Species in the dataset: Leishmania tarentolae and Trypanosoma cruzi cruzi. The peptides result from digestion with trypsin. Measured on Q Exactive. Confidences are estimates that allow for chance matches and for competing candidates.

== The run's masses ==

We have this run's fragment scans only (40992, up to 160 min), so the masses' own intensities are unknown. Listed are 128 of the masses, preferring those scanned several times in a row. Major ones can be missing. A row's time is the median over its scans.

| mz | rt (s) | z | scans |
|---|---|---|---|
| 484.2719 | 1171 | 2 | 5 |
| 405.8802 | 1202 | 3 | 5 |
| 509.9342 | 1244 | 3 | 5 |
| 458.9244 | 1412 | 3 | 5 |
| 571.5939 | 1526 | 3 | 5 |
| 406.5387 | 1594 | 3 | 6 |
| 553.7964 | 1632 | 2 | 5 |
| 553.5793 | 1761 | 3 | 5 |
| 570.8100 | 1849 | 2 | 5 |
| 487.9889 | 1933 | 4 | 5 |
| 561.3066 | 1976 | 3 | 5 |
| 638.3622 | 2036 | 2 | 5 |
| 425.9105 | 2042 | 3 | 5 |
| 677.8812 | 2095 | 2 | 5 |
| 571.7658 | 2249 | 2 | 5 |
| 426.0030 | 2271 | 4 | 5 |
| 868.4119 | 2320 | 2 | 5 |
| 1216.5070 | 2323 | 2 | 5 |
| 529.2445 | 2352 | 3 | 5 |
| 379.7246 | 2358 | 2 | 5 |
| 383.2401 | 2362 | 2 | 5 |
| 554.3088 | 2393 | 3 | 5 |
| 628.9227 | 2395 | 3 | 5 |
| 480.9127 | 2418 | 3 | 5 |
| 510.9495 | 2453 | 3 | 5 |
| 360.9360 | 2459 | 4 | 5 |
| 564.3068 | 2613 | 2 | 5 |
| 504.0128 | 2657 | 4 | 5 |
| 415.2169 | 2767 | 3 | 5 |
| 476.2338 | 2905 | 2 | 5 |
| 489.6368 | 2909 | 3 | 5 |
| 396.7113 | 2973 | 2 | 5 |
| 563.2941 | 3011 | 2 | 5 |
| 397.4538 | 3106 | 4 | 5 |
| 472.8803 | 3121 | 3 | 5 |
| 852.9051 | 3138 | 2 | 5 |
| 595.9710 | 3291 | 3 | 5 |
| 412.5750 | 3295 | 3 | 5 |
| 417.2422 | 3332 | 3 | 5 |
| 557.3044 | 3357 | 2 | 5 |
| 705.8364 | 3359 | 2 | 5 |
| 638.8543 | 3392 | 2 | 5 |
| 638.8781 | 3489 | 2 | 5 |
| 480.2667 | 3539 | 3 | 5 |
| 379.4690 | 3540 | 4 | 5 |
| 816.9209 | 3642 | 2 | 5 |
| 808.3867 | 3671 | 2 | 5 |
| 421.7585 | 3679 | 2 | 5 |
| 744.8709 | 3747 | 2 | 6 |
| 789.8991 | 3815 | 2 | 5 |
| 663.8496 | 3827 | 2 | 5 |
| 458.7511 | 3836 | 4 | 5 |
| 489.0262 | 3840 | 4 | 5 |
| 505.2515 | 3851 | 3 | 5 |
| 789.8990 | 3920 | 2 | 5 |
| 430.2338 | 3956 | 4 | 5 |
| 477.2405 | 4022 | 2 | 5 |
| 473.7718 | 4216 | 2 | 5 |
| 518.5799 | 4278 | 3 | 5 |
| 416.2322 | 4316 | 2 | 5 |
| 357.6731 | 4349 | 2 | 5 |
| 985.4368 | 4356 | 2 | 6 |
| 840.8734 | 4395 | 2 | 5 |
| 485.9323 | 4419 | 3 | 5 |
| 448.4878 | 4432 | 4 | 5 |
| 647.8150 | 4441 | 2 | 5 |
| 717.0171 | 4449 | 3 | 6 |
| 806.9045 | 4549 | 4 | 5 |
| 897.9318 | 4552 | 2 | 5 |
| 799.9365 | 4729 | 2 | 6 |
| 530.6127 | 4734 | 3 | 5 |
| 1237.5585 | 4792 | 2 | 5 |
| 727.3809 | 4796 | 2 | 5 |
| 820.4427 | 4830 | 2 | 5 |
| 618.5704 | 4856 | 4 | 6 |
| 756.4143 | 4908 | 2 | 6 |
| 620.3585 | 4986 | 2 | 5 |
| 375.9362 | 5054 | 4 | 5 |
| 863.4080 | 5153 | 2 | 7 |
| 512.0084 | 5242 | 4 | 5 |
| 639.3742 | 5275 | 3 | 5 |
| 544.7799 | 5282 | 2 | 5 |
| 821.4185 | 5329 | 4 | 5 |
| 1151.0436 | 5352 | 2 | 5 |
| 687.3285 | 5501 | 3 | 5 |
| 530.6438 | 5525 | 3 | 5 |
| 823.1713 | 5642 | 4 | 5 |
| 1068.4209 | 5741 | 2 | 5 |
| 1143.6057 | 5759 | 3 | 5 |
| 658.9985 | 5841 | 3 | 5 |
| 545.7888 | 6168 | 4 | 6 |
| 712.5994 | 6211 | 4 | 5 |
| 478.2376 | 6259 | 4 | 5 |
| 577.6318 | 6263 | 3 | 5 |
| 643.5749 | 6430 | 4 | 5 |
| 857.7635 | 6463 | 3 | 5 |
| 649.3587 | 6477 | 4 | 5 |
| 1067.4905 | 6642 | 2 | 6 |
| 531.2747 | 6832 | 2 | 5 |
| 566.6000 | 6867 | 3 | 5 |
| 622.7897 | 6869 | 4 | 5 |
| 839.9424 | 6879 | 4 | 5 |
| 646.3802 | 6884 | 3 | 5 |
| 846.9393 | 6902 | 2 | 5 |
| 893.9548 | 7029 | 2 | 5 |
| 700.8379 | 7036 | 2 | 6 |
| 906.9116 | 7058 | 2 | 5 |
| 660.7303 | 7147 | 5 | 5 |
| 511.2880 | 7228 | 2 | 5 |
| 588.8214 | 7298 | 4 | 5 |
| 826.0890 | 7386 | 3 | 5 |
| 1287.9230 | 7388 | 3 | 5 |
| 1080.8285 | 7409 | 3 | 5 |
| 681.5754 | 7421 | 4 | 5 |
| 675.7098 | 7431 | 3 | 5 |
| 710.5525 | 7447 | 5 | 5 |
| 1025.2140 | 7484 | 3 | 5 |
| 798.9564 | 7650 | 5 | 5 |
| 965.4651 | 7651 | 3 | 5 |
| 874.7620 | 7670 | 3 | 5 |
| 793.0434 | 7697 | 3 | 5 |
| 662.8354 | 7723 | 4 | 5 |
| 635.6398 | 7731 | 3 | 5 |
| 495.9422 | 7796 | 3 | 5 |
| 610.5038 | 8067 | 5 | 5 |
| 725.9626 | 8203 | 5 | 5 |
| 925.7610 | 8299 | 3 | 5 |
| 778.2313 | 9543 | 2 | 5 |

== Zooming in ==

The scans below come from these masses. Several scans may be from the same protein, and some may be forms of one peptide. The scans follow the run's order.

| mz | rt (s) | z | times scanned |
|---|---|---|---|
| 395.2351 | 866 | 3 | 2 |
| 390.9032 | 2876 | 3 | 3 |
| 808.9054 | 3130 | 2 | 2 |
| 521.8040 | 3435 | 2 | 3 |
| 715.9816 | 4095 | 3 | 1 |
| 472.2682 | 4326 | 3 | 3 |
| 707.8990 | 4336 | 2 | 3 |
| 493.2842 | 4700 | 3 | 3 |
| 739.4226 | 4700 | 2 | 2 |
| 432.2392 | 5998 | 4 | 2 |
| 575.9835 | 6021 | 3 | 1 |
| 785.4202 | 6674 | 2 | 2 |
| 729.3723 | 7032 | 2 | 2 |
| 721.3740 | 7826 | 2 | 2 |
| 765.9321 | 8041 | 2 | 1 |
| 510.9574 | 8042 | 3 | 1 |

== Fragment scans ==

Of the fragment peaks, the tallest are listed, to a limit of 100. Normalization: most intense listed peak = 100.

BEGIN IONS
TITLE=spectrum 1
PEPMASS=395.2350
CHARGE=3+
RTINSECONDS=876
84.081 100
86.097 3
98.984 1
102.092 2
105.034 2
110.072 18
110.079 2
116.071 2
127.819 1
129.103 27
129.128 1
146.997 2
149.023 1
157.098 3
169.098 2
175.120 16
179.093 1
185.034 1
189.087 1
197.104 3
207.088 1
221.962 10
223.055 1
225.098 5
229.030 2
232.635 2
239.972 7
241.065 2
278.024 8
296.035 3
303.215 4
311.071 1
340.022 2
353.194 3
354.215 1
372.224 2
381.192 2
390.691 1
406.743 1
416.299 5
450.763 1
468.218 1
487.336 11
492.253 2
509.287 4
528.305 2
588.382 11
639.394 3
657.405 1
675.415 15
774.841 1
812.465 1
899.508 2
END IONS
Best hit: KGVSHSTAIKR
Probability: 0.99
Other contenders: none
Source protein: Uncharacterized protein (LtaPh_1500700, A0A640KBX9)
Annotation:
  84.081 K-NH3 immonium
  86.097 L/I immonium
  110.072 H immonium
  169.098 b2-NH3
  175.120 y1
  303.215 y2
  354.215 b4-H2O
  372.224 b4
  406.743 y7++
  416.299 y3
  487.336 y4
  492.253 b5-NH3
  509.287 b5
  528.305 y10++
  588.382 y5
  657.405 y6-H2O
  675.415 y6
  812.465 y7
  899.508 y8

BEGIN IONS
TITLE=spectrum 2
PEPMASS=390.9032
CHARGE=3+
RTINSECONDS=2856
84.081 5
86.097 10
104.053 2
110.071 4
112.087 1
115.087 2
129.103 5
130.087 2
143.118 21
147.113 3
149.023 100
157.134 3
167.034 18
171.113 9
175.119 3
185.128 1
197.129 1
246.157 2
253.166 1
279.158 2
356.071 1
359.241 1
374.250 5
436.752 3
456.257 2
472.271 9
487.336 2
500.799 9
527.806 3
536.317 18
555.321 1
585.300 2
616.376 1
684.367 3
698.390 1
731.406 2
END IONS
Best hit: VALRDELARK
Probability: 0.99
Other contenders: none
Source protein: Uncharacterized protein (LtaPh_1500700, A0A640KBX9)
Annotation:
  84.081 K-NH3 immonium
  86.097 L/I immonium
  112.087 R-NH3 immonium
  129.103 y1-H2O
  130.087 y1-NH3
  143.118 a2
  147.113 y1
  171.113 b2
  374.250 y3
  456.257 internal ALRD
  487.336 y4
  500.799 y8++
  527.806 y9-NH3++
  536.317 y9++
  555.321 b5
  616.376 y5
  684.367 b6
  731.406 y6

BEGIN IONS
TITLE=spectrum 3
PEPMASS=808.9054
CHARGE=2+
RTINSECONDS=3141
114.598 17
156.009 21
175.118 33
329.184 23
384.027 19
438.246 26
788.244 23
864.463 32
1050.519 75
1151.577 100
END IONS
Best hit: EKAHTGEAFAATVER
Probability: 0.90
Other contenders: none
Source protein: Uncharacterized protein (LtaPh_1500700, A0A640KBX9)
Annotation:
  175.118 y1
  329.184 b3
  438.246 internal KAHT
  864.463 y8
  1050.519 y10
  1151.577 y11

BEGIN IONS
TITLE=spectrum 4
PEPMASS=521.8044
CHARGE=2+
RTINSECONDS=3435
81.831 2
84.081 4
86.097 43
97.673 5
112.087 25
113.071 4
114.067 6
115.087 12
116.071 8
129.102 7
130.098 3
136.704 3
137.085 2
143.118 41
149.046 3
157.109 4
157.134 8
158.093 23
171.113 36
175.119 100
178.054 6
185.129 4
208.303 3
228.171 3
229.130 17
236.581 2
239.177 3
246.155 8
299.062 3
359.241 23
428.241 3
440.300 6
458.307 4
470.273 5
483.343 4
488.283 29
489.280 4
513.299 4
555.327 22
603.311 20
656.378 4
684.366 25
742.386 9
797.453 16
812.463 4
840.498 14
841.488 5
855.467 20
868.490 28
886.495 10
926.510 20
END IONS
Against scan 2, this peptide measures about 128.09 Da lighter. Recurring here: scan 2's b2, b5 and b6. Shifted by that mass: that scan's y3 to 246.155 (y2 here), y4 to 359.241 (y3 here), y5 to 488.283 (y4 here), y6 to 603.311 (y5 here).
Best hit: VALRDELAR
Probability: 0.99
Other contenders: none
Source protein: Uncharacterized protein (LtaPh_1500700, A0A640KBX9)
Annotation:
  86.097 L/I immonium
  112.087 R-NH3 immonium
  143.118 a2
  157.109 y1-H2O
  157.134 internal AL-CO
  158.093 y1-NH3
  171.113 b2
  175.119 y1
  185.129 internal AL
  229.130 y2-NH3
  246.155 y2
  359.241 y3
  428.241 y7-NH3++
  440.300 b4
  470.273 y4-H2O
  488.283 y4
  555.327 b5
  603.311 y5
  656.378 a6
  684.366 b6
  742.386 y6-NH3
  797.453 b7
  840.498 a8
  855.467 y7-NH3
  868.490 b8
  926.510 y8-NH3

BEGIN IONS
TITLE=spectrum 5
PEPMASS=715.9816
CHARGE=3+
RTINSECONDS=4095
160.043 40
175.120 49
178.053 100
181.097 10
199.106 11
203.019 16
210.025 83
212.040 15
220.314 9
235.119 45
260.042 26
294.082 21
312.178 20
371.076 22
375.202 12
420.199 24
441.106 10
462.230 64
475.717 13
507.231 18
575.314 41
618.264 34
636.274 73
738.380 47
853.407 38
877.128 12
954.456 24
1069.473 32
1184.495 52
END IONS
Best hit: PHNASEPTQDDTDYLSAER
Probability: 0.99
Other contenders: none
Source protein: Uncharacterized protein (LtaPh_1500700, A0A640KBX9)
Annotation:
  175.120 y1
  181.097 internal PT-H2O
  199.106 internal PT
  235.119 b2
  375.202 y3
  420.199 b4
  462.230 y4
  507.231 b5
  575.314 y5
  618.264 b6-H2O
  636.274 b6
  738.380 y6
  853.407 y7
  954.456 y8
  1069.473 y9
  1184.495 y10

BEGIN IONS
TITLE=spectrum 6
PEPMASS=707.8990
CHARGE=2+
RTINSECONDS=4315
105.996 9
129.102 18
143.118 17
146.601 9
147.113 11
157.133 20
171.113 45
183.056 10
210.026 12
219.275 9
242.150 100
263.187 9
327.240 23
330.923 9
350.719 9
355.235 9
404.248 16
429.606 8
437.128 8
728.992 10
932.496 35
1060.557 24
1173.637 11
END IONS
Best hit: VAAIQAEEAKLSGK
Probability: 0.90
Other contenders: none
Source protein: Uncharacterized protein (LtaPh_1500700, A0A640KBX9)
Annotation:
  129.102 y1-H2O
  143.118 a2
  147.113 y1
  171.113 b2
  242.150 b3
  327.240 a4
  355.235 b4
  404.248 y4
  932.496 y9
  1060.557 y10
  1173.637 y11

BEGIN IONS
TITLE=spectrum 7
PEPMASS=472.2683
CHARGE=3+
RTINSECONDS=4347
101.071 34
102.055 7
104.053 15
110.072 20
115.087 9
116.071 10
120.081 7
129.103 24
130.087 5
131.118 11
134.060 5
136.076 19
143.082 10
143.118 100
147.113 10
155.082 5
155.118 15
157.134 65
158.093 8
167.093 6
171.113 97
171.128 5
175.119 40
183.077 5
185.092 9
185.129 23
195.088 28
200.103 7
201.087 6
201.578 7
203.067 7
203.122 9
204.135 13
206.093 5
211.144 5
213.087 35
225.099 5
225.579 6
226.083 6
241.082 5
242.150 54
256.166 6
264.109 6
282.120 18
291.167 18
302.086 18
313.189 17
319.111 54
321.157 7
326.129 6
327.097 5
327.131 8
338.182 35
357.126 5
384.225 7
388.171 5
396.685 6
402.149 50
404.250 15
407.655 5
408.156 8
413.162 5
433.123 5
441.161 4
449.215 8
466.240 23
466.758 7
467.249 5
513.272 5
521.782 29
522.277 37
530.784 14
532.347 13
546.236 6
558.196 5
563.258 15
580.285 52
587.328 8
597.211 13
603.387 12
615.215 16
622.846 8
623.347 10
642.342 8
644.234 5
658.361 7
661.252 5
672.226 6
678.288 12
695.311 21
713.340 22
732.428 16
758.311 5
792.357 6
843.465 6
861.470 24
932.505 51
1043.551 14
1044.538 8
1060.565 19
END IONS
The same neutral mass as scan 6, at another charge. The peaks in common include that scan's b2, b3, y1, y4, y9 and y10.
Best hit: VAAIQAEEAKLSGK
Probability: 0.99
Other contenders: none
Source protein: Uncharacterized protein (LtaPh_1500700, A0A640KBX9)
Annotation:
  101.071 Q immonium
  102.055 E immonium
  129.103 y1-H2O
  130.087 y1-NH3
  143.118 a2
  147.113 y1
  171.113 b2
  204.135 y2
  242.150 b3
  256.166 internal AAI
  291.167 y3
  313.189 internal AIQ
  384.225 internal AAIQ
  404.250 y4
  466.758 y9++
  521.782 y10-H2O++
  522.277 y10-NH3++
  530.784 y10++
  532.347 y5
  587.328 y11++
  603.387 y6
  622.846 y12++
  623.347 y12++ iso1
  658.361 y13++
  732.428 y7
  843.465 y8-H2O
  861.470 y8
  932.505 y9
  1060.565 y10

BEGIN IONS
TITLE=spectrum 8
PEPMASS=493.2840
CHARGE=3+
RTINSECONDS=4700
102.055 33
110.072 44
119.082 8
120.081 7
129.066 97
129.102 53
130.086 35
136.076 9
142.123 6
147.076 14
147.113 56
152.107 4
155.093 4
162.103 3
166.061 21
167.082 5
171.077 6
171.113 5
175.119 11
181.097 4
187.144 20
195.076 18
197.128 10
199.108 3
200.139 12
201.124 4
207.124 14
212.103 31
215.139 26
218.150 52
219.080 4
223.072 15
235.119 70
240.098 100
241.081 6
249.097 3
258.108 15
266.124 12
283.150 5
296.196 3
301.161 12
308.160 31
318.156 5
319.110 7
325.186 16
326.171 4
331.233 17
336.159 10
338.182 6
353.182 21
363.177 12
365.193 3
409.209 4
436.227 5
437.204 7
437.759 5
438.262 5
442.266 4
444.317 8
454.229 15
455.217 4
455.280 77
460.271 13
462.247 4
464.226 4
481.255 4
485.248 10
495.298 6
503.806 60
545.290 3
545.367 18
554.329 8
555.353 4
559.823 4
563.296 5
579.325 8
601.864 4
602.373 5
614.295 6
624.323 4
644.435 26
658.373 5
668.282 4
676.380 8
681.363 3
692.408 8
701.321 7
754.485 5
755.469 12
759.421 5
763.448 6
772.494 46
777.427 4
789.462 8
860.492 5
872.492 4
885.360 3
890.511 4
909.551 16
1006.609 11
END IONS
Best hit: EQLTPHQVTLLAK
Probability: 0.99
Other contenders: none
Source protein: Uncharacterized protein (LtaPh_1500700, A0A640KBX9)
Annotation:
  102.055 a1
  110.072 H immonium
  129.102 y1-H2O
  130.086 y1-NH3
  147.113 y1
  171.113 internal TP-CO
  181.097 internal TP-H2O
  187.144 internal LT-CO
  197.128 internal LT-H2O
  199.108 internal TP
  200.139 y2-H2O
  201.124 y2-NH3
  207.124 internal PH-CO
  215.139 internal LT
  218.150 y2
  235.119 internal PH
  240.098 b2-H2O
  241.081 b2-NH3
  258.108 b2
  266.124 internal HQ
  331.233 y3
  353.182 b3-H2O
  363.177 internal PHQ
  365.193 internal HQV
  442.266 internal QVTL
  444.317 y4
  454.229 b4-H2O
  455.217 b4-NH3
  455.280 y8++
  462.247 internal PHQV
  464.226 internal TPHQ
  495.298 y9-NH3++
  503.806 y9++
  545.367 y5
  554.329 y10++
  563.296 internal PHQVT
  601.864 y11-H2O++
  644.435 y6
  676.380 internal PHQVTL
  754.485 y7-H2O
  755.469 y7-NH3
  772.494 y7
  909.551 y8
  1006.609 y9

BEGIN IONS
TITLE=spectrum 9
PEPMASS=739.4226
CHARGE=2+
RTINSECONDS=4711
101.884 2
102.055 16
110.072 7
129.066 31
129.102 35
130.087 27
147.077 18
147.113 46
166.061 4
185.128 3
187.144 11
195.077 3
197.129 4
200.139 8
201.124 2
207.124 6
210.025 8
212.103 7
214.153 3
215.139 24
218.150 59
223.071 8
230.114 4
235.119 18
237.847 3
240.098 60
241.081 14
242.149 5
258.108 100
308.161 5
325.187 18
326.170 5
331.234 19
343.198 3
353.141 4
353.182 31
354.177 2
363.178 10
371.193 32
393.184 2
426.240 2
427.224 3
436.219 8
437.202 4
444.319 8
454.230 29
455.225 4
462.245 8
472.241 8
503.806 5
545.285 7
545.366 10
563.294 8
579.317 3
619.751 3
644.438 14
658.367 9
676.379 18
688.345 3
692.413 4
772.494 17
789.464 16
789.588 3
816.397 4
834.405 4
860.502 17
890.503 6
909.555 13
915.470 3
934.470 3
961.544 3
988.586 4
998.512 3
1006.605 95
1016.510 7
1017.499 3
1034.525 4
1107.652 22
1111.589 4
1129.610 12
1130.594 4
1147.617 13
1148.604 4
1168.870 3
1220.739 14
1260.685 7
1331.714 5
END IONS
The same neutral mass as scan 8, at another charge and at about the same time. The peaks in common include scan 8's y3, y4, y5, y6, y7, y8, y9 and y9++.
Best hit: EQLTPHQVTLLAK
Probability: 0.99
Other contenders: none
Source protein: Uncharacterized protein (LtaPh_1500700, A0A640KBX9)
Annotation:
  102.055 a1
  110.072 H immonium
  129.102 y1-H2O
  130.087 y1-NH3
  147.113 y1
  185.128 internal LA
  187.144 internal LT-CO
  197.129 internal LT-H2O
  200.139 y2-H2O
  201.124 y2-NH3
  207.124 internal PH-CO
  214.153 internal QL-CO
  215.139 internal LT
  218.150 y2
  230.114 a2
  235.119 internal PH
  240.098 b2-H2O
  241.081 b2-NH3
  242.149 internal QL
  258.108 b2
  331.234 y3
  343.198 a3
  353.182 b3-H2O
  363.178 internal PHQ
  371.193 b3
  444.319 y4
  454.230 b4-H2O
  462.245 internal PHQV
  472.241 b4
  503.806 y9++
  545.366 y5
  563.294 internal PHQVT
  644.438 y6
  676.379 internal PHQVTL
  688.345 b6-H2O
  772.494 y7
  816.397 b7-H2O
  834.405 b7
  909.555 y8
  915.470 b8-H2O
  988.586 y9-H2O
  1006.605 y9
  1016.510 b9-H2O
  1017.499 b9-NH3
  1034.525 b9
  1107.652 y10
  1129.610 b10-H2O
  1130.594 b10-NH3
  1147.617 b10
  1220.739 y11
  1260.685 b11

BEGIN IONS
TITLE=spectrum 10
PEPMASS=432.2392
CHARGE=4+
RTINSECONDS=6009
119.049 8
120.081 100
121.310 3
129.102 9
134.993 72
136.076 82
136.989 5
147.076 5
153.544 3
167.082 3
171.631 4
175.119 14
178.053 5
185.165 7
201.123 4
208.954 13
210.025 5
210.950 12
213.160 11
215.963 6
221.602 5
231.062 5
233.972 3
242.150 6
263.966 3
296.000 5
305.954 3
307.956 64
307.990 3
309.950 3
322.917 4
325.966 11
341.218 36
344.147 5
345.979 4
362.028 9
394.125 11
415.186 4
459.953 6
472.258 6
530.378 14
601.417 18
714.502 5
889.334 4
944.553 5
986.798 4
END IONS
Best hit: VLQMFYDDLAVKKR
Probability: 0.99
Other contenders: none
Source protein: Uncharacterized protein (LtaPh_1500700, A0A640KBX9)
Annotation:
  120.081 F immonium
  136.076 Y immonium
  175.119 y1
  185.165 a2
  213.160 b2
  231.062 internal DD
  242.150 internal LQ
  341.218 b3
  344.147 internal DDL
  394.125 internal YDD
  472.258 b4
  530.378 y4
  601.417 y5
  714.502 y6
  944.553 y8

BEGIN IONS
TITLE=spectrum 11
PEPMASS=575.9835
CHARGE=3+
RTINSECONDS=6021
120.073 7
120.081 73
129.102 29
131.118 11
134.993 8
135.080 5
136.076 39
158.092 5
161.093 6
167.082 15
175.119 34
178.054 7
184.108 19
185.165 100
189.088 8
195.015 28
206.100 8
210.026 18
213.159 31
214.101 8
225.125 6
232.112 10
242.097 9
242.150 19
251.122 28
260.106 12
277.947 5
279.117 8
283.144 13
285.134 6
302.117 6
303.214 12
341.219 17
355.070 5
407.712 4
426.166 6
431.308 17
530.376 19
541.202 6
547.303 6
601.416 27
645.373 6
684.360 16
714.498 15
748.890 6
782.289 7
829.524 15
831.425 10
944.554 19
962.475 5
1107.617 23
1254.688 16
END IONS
Same neutral mass as scan 10, in a different charge state and at about the same time. The peaks in common include that scan's b2, b3, y1, y4, y5, y6 and y8.
Best hit: VLQMFYDDLAVKKR
Probability: 0.99
Other contenders: none
Source protein: Uncharacterized protein (LtaPh_1500700, A0A640KBX9)
Annotation:
  120.081 F immonium
  136.076 Y immonium
  158.092 y1-NH3
  175.119 y1
  185.165 a2
  213.159 b2
  232.112 internal QM-CO
  242.150 internal LQ
  251.122 internal MF-CO
  260.106 internal QM
  279.117 internal MF
  303.214 y2
  341.219 b3
  426.166 internal FYD
  431.308 y3
  530.376 y4
  601.416 y5
  684.360 y11-H2O++
  714.498 y6
  748.890 y12-NH3++
  829.524 y7
  944.554 y8
  1107.617 y9
  1254.688 y10

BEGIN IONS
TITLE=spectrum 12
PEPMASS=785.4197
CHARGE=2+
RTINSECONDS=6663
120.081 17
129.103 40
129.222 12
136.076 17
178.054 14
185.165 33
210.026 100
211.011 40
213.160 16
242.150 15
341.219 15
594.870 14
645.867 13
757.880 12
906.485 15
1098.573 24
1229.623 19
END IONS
Relative to scan 11, this peptide measures about 156.10 Da lighter. The peaks in common include scan 11's b2 and b3. Moved by the same mass: that scan's y10 to 1098.573 (y9 here).
Best hit: VLQMFYDDLAVKK
Probability: 0.90
Other contenders: none
Source protein: Uncharacterized protein (LtaPh_1500700, A0A640KBX9)
Annotation:
  120.081 F immonium
  129.103 y1-H2O
  136.076 Y immonium
  185.165 a2
  213.160 b2
  341.219 b3
  1098.573 y9
  1229.623 y10

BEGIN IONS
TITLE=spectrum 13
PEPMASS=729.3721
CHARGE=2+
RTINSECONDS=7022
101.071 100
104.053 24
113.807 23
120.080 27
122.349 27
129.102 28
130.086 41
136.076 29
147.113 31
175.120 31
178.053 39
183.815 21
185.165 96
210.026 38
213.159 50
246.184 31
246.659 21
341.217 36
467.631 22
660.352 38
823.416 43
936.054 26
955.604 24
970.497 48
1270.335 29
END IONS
Best hit: VLQM(ox)FYDDLAVK
Probability: 0.99
Other contenders: none
Source protein: Uncharacterized protein (LtaPh_1500700, A0A640KBX9)
Annotation:
  101.071 Q immonium
  104.053 M immonium
  120.080 F immonium
  129.102 y1-H2O
  130.086 y1-NH3
  136.076 Y immonium
  147.113 y1
  185.165 a2
  213.159 b2
  246.184 y2
  341.217 b3
  660.352 y6
  823.416 y7
  970.497 y8

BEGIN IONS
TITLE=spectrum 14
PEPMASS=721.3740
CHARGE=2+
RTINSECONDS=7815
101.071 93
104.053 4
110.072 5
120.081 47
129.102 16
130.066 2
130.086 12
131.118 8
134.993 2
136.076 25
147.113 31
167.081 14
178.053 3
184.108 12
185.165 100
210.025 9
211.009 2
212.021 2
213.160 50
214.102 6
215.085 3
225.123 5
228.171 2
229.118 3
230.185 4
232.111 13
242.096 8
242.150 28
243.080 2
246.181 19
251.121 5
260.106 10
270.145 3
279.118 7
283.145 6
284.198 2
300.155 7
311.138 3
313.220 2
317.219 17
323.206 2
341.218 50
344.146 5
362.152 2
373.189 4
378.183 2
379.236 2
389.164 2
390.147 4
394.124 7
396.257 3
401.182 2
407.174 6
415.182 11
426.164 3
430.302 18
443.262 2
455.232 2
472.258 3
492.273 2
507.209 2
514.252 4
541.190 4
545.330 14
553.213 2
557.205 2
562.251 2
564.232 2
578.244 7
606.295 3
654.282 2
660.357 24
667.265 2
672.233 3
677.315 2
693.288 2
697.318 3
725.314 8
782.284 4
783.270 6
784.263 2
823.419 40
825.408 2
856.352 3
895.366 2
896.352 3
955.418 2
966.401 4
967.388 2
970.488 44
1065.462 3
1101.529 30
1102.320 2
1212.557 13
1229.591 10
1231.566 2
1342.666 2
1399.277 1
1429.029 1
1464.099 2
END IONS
Compared with scan 13, this peptide measures about 16.00 Da lighter. Recurring here: scan 13's b2, b3, y1, y2, y6, y7 and y8.
Best hit: VLQMFYDDLAVK
Probability: 0.99
Other contenders: none
Source protein: Uncharacterized protein (LtaPh_1500700, A0A640KBX9)
Annotation:
  101.071 Q immonium
  104.053 M immonium
  120.081 F immonium
  129.102 y1-H2O
  130.086 y1-NH3
  136.076 Y immonium
  147.113 y1
  185.165 a2
  213.160 b2
  228.171 y2-H2O
  229.118 internal DL
  232.111 internal QM-CO
  242.150 internal LQ
  246.181 y2
  251.121 internal MF-CO
  260.106 internal QM
  279.118 internal MF
  283.145 internal FY-CO
  284.198 internal LAV
  300.155 internal DLA
  311.138 internal FY
  313.220 a3
  317.219 y3
  323.206 b3-H2O
  341.218 b3
  344.146 internal DDL
  373.189 internal LQM
  394.124 internal YDD
  407.174 internal QMF
  415.182 internal DDLA
  426.164 internal FYD
  430.302 y4
  455.232 b4-NH3
  472.258 b4
  507.209 internal YDDL
  541.190 internal FYDD
  545.330 y5
  557.205 internal MFYD
  606.295 y10-H2O++
  660.357 y6
  823.419 y7
  970.488 y8
  1101.529 y9
  1212.557 y10-NH3
  1229.591 y10
  1342.666 y11

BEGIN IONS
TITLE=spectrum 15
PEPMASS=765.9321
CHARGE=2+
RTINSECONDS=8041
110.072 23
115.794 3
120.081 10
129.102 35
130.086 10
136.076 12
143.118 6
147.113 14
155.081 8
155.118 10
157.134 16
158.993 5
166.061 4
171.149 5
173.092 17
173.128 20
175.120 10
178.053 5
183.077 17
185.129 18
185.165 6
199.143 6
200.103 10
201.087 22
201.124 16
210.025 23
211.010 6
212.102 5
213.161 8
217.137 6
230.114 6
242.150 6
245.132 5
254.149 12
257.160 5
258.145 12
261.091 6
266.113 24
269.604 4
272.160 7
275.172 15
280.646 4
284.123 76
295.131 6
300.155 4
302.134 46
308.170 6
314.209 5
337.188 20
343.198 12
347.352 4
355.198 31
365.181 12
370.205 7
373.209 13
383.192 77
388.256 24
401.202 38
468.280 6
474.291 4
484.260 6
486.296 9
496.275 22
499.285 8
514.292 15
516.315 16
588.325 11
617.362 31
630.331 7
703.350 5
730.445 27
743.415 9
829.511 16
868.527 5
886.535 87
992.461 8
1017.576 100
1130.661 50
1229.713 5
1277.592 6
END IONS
Best hit: EATVIMGVLTQLQK
Probability: 0.99
Other contenders: none
Source protein: Uncharacterized protein (LtaPh_1500700, A0A640KBX9)
Annotation:
  129.102 y1-H2O
  130.086 y1-NH3
  147.113 y1
  173.092 a2
  173.128 internal TV-CO
  183.077 b2-H2O
  185.165 internal VI-CO
  201.087 b2
  201.124 internal TV
  212.102 internal TQ-H2O
  213.161 internal VI
  217.137 internal IM-CO
  230.114 internal TQ
  242.150 internal QL
  245.132 internal IM
  254.149 internal ATV-H2O
  257.160 y2-H2O
  258.145 y2-NH3
  272.160 internal ATV
  275.172 y2
  284.123 b3-H2O
  302.134 b3
  314.209 internal TVI
  343.198 internal LTQ
  373.209 a4
  383.192 b4-H2O
  388.256 y3
  401.202 b4
  486.296 a5
  496.275 b5-H2O
  499.285 y4-NH3
  514.292 b5
  516.315 y4
  617.362 y5
  730.445 y6
  829.511 y7
  868.527 y8-H2O
  886.535 y8
  1017.576 y9
  1130.661 y10

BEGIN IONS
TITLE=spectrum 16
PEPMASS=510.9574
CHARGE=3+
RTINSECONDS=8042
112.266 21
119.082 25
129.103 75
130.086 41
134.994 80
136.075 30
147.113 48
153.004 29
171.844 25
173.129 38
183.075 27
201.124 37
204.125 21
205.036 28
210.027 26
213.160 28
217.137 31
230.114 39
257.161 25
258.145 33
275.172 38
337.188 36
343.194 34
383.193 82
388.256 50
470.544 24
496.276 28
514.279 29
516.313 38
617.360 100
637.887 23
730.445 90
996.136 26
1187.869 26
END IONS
The same neutral mass as scan 15, at another charge and at about the same time. Recurring here: scan 15's y1, y2, y3, y4, y5 and y6.
Best hit: EATVIMGVLTQLQK
Probability: 0.99
Other contenders: none
Source protein: Uncharacterized protein (LtaPh_1500700, A0A640KBX9)
Annotation:
  129.103 y1-H2O
  130.086 y1-NH3
  147.113 y1
  173.129 internal TV-CO
  183.075 b2-H2O
  201.124 internal TV
  213.160 internal VI
  230.114 internal TQ
  257.161 y2-H2O
  258.145 y2-NH3
  275.172 y2
  383.193 b4-H2O
  388.256 y3
  496.276 b5-H2O
  516.313 y4
  617.360 y5
  730.445 y6

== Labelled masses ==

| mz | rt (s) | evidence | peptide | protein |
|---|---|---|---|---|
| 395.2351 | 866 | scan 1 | KGVSHSTAIKR | Uncharacterized protein (A0A640KBX9) |
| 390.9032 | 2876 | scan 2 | VALRDELARK | Uncharacterized protein (A0A640KBX9) |
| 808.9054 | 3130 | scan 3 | EKAHTGEAFAATVER | Uncharacterized protein (A0A640KBX9) |
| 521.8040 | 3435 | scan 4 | VALRDELAR | Uncharacterized protein (A0A640KBX9) |
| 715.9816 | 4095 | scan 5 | PHNASEPTQDDTDYLSAER | Uncharacterized protein (A0A640KBX9) |
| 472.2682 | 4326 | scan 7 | VAAIQAEEAKLSGK | Uncharacterized protein (A0A640KBX9) |
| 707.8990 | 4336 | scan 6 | VAAIQAEEAKLSGK | Uncharacterized protein (A0A640KBX9) |
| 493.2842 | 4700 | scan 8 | EQLTPHQVTLLAK | Uncharacterized protein (A0A640KBX9) |
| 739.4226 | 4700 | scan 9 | EQLTPHQVTLLAK | Uncharacterized protein (A0A640KBX9) |
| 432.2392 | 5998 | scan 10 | VLQMFYDDLAVKKR | Uncharacterized protein (A0A640KBX9) |
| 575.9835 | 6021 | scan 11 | VLQMFYDDLAVKKR | Uncharacterized protein (A0A640KBX9) |
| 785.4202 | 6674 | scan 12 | VLQMFYDDLAVKK | Uncharacterized protein (A0A640KBX9) |
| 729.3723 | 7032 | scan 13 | VLQM(ox)FYDDLAVK | Uncharacterized protein (A0A640KBX9) |
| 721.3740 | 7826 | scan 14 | VLQMFYDDLAVK | Uncharacterized protein (A0A640KBX9) |
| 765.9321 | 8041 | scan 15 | EATVIMGVLTQLQK | Uncharacterized protein (A0A640KBX9) |
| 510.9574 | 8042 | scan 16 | EATVIMGVLTQLQK | Uncharacterized protein (A0A640KBX9) |

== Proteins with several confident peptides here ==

- Scans 1, 2, 3, 4, 5, 6, 7, 8, 9, 10, 11, 12, 13, 14, 15 and 16: 11 peptides of Uncharacterized protein (LtaPh_1500700, A0A640KBX9). These scans cover residues 73-101, 135-173, 179-205 and 209-223 of its 320 residues.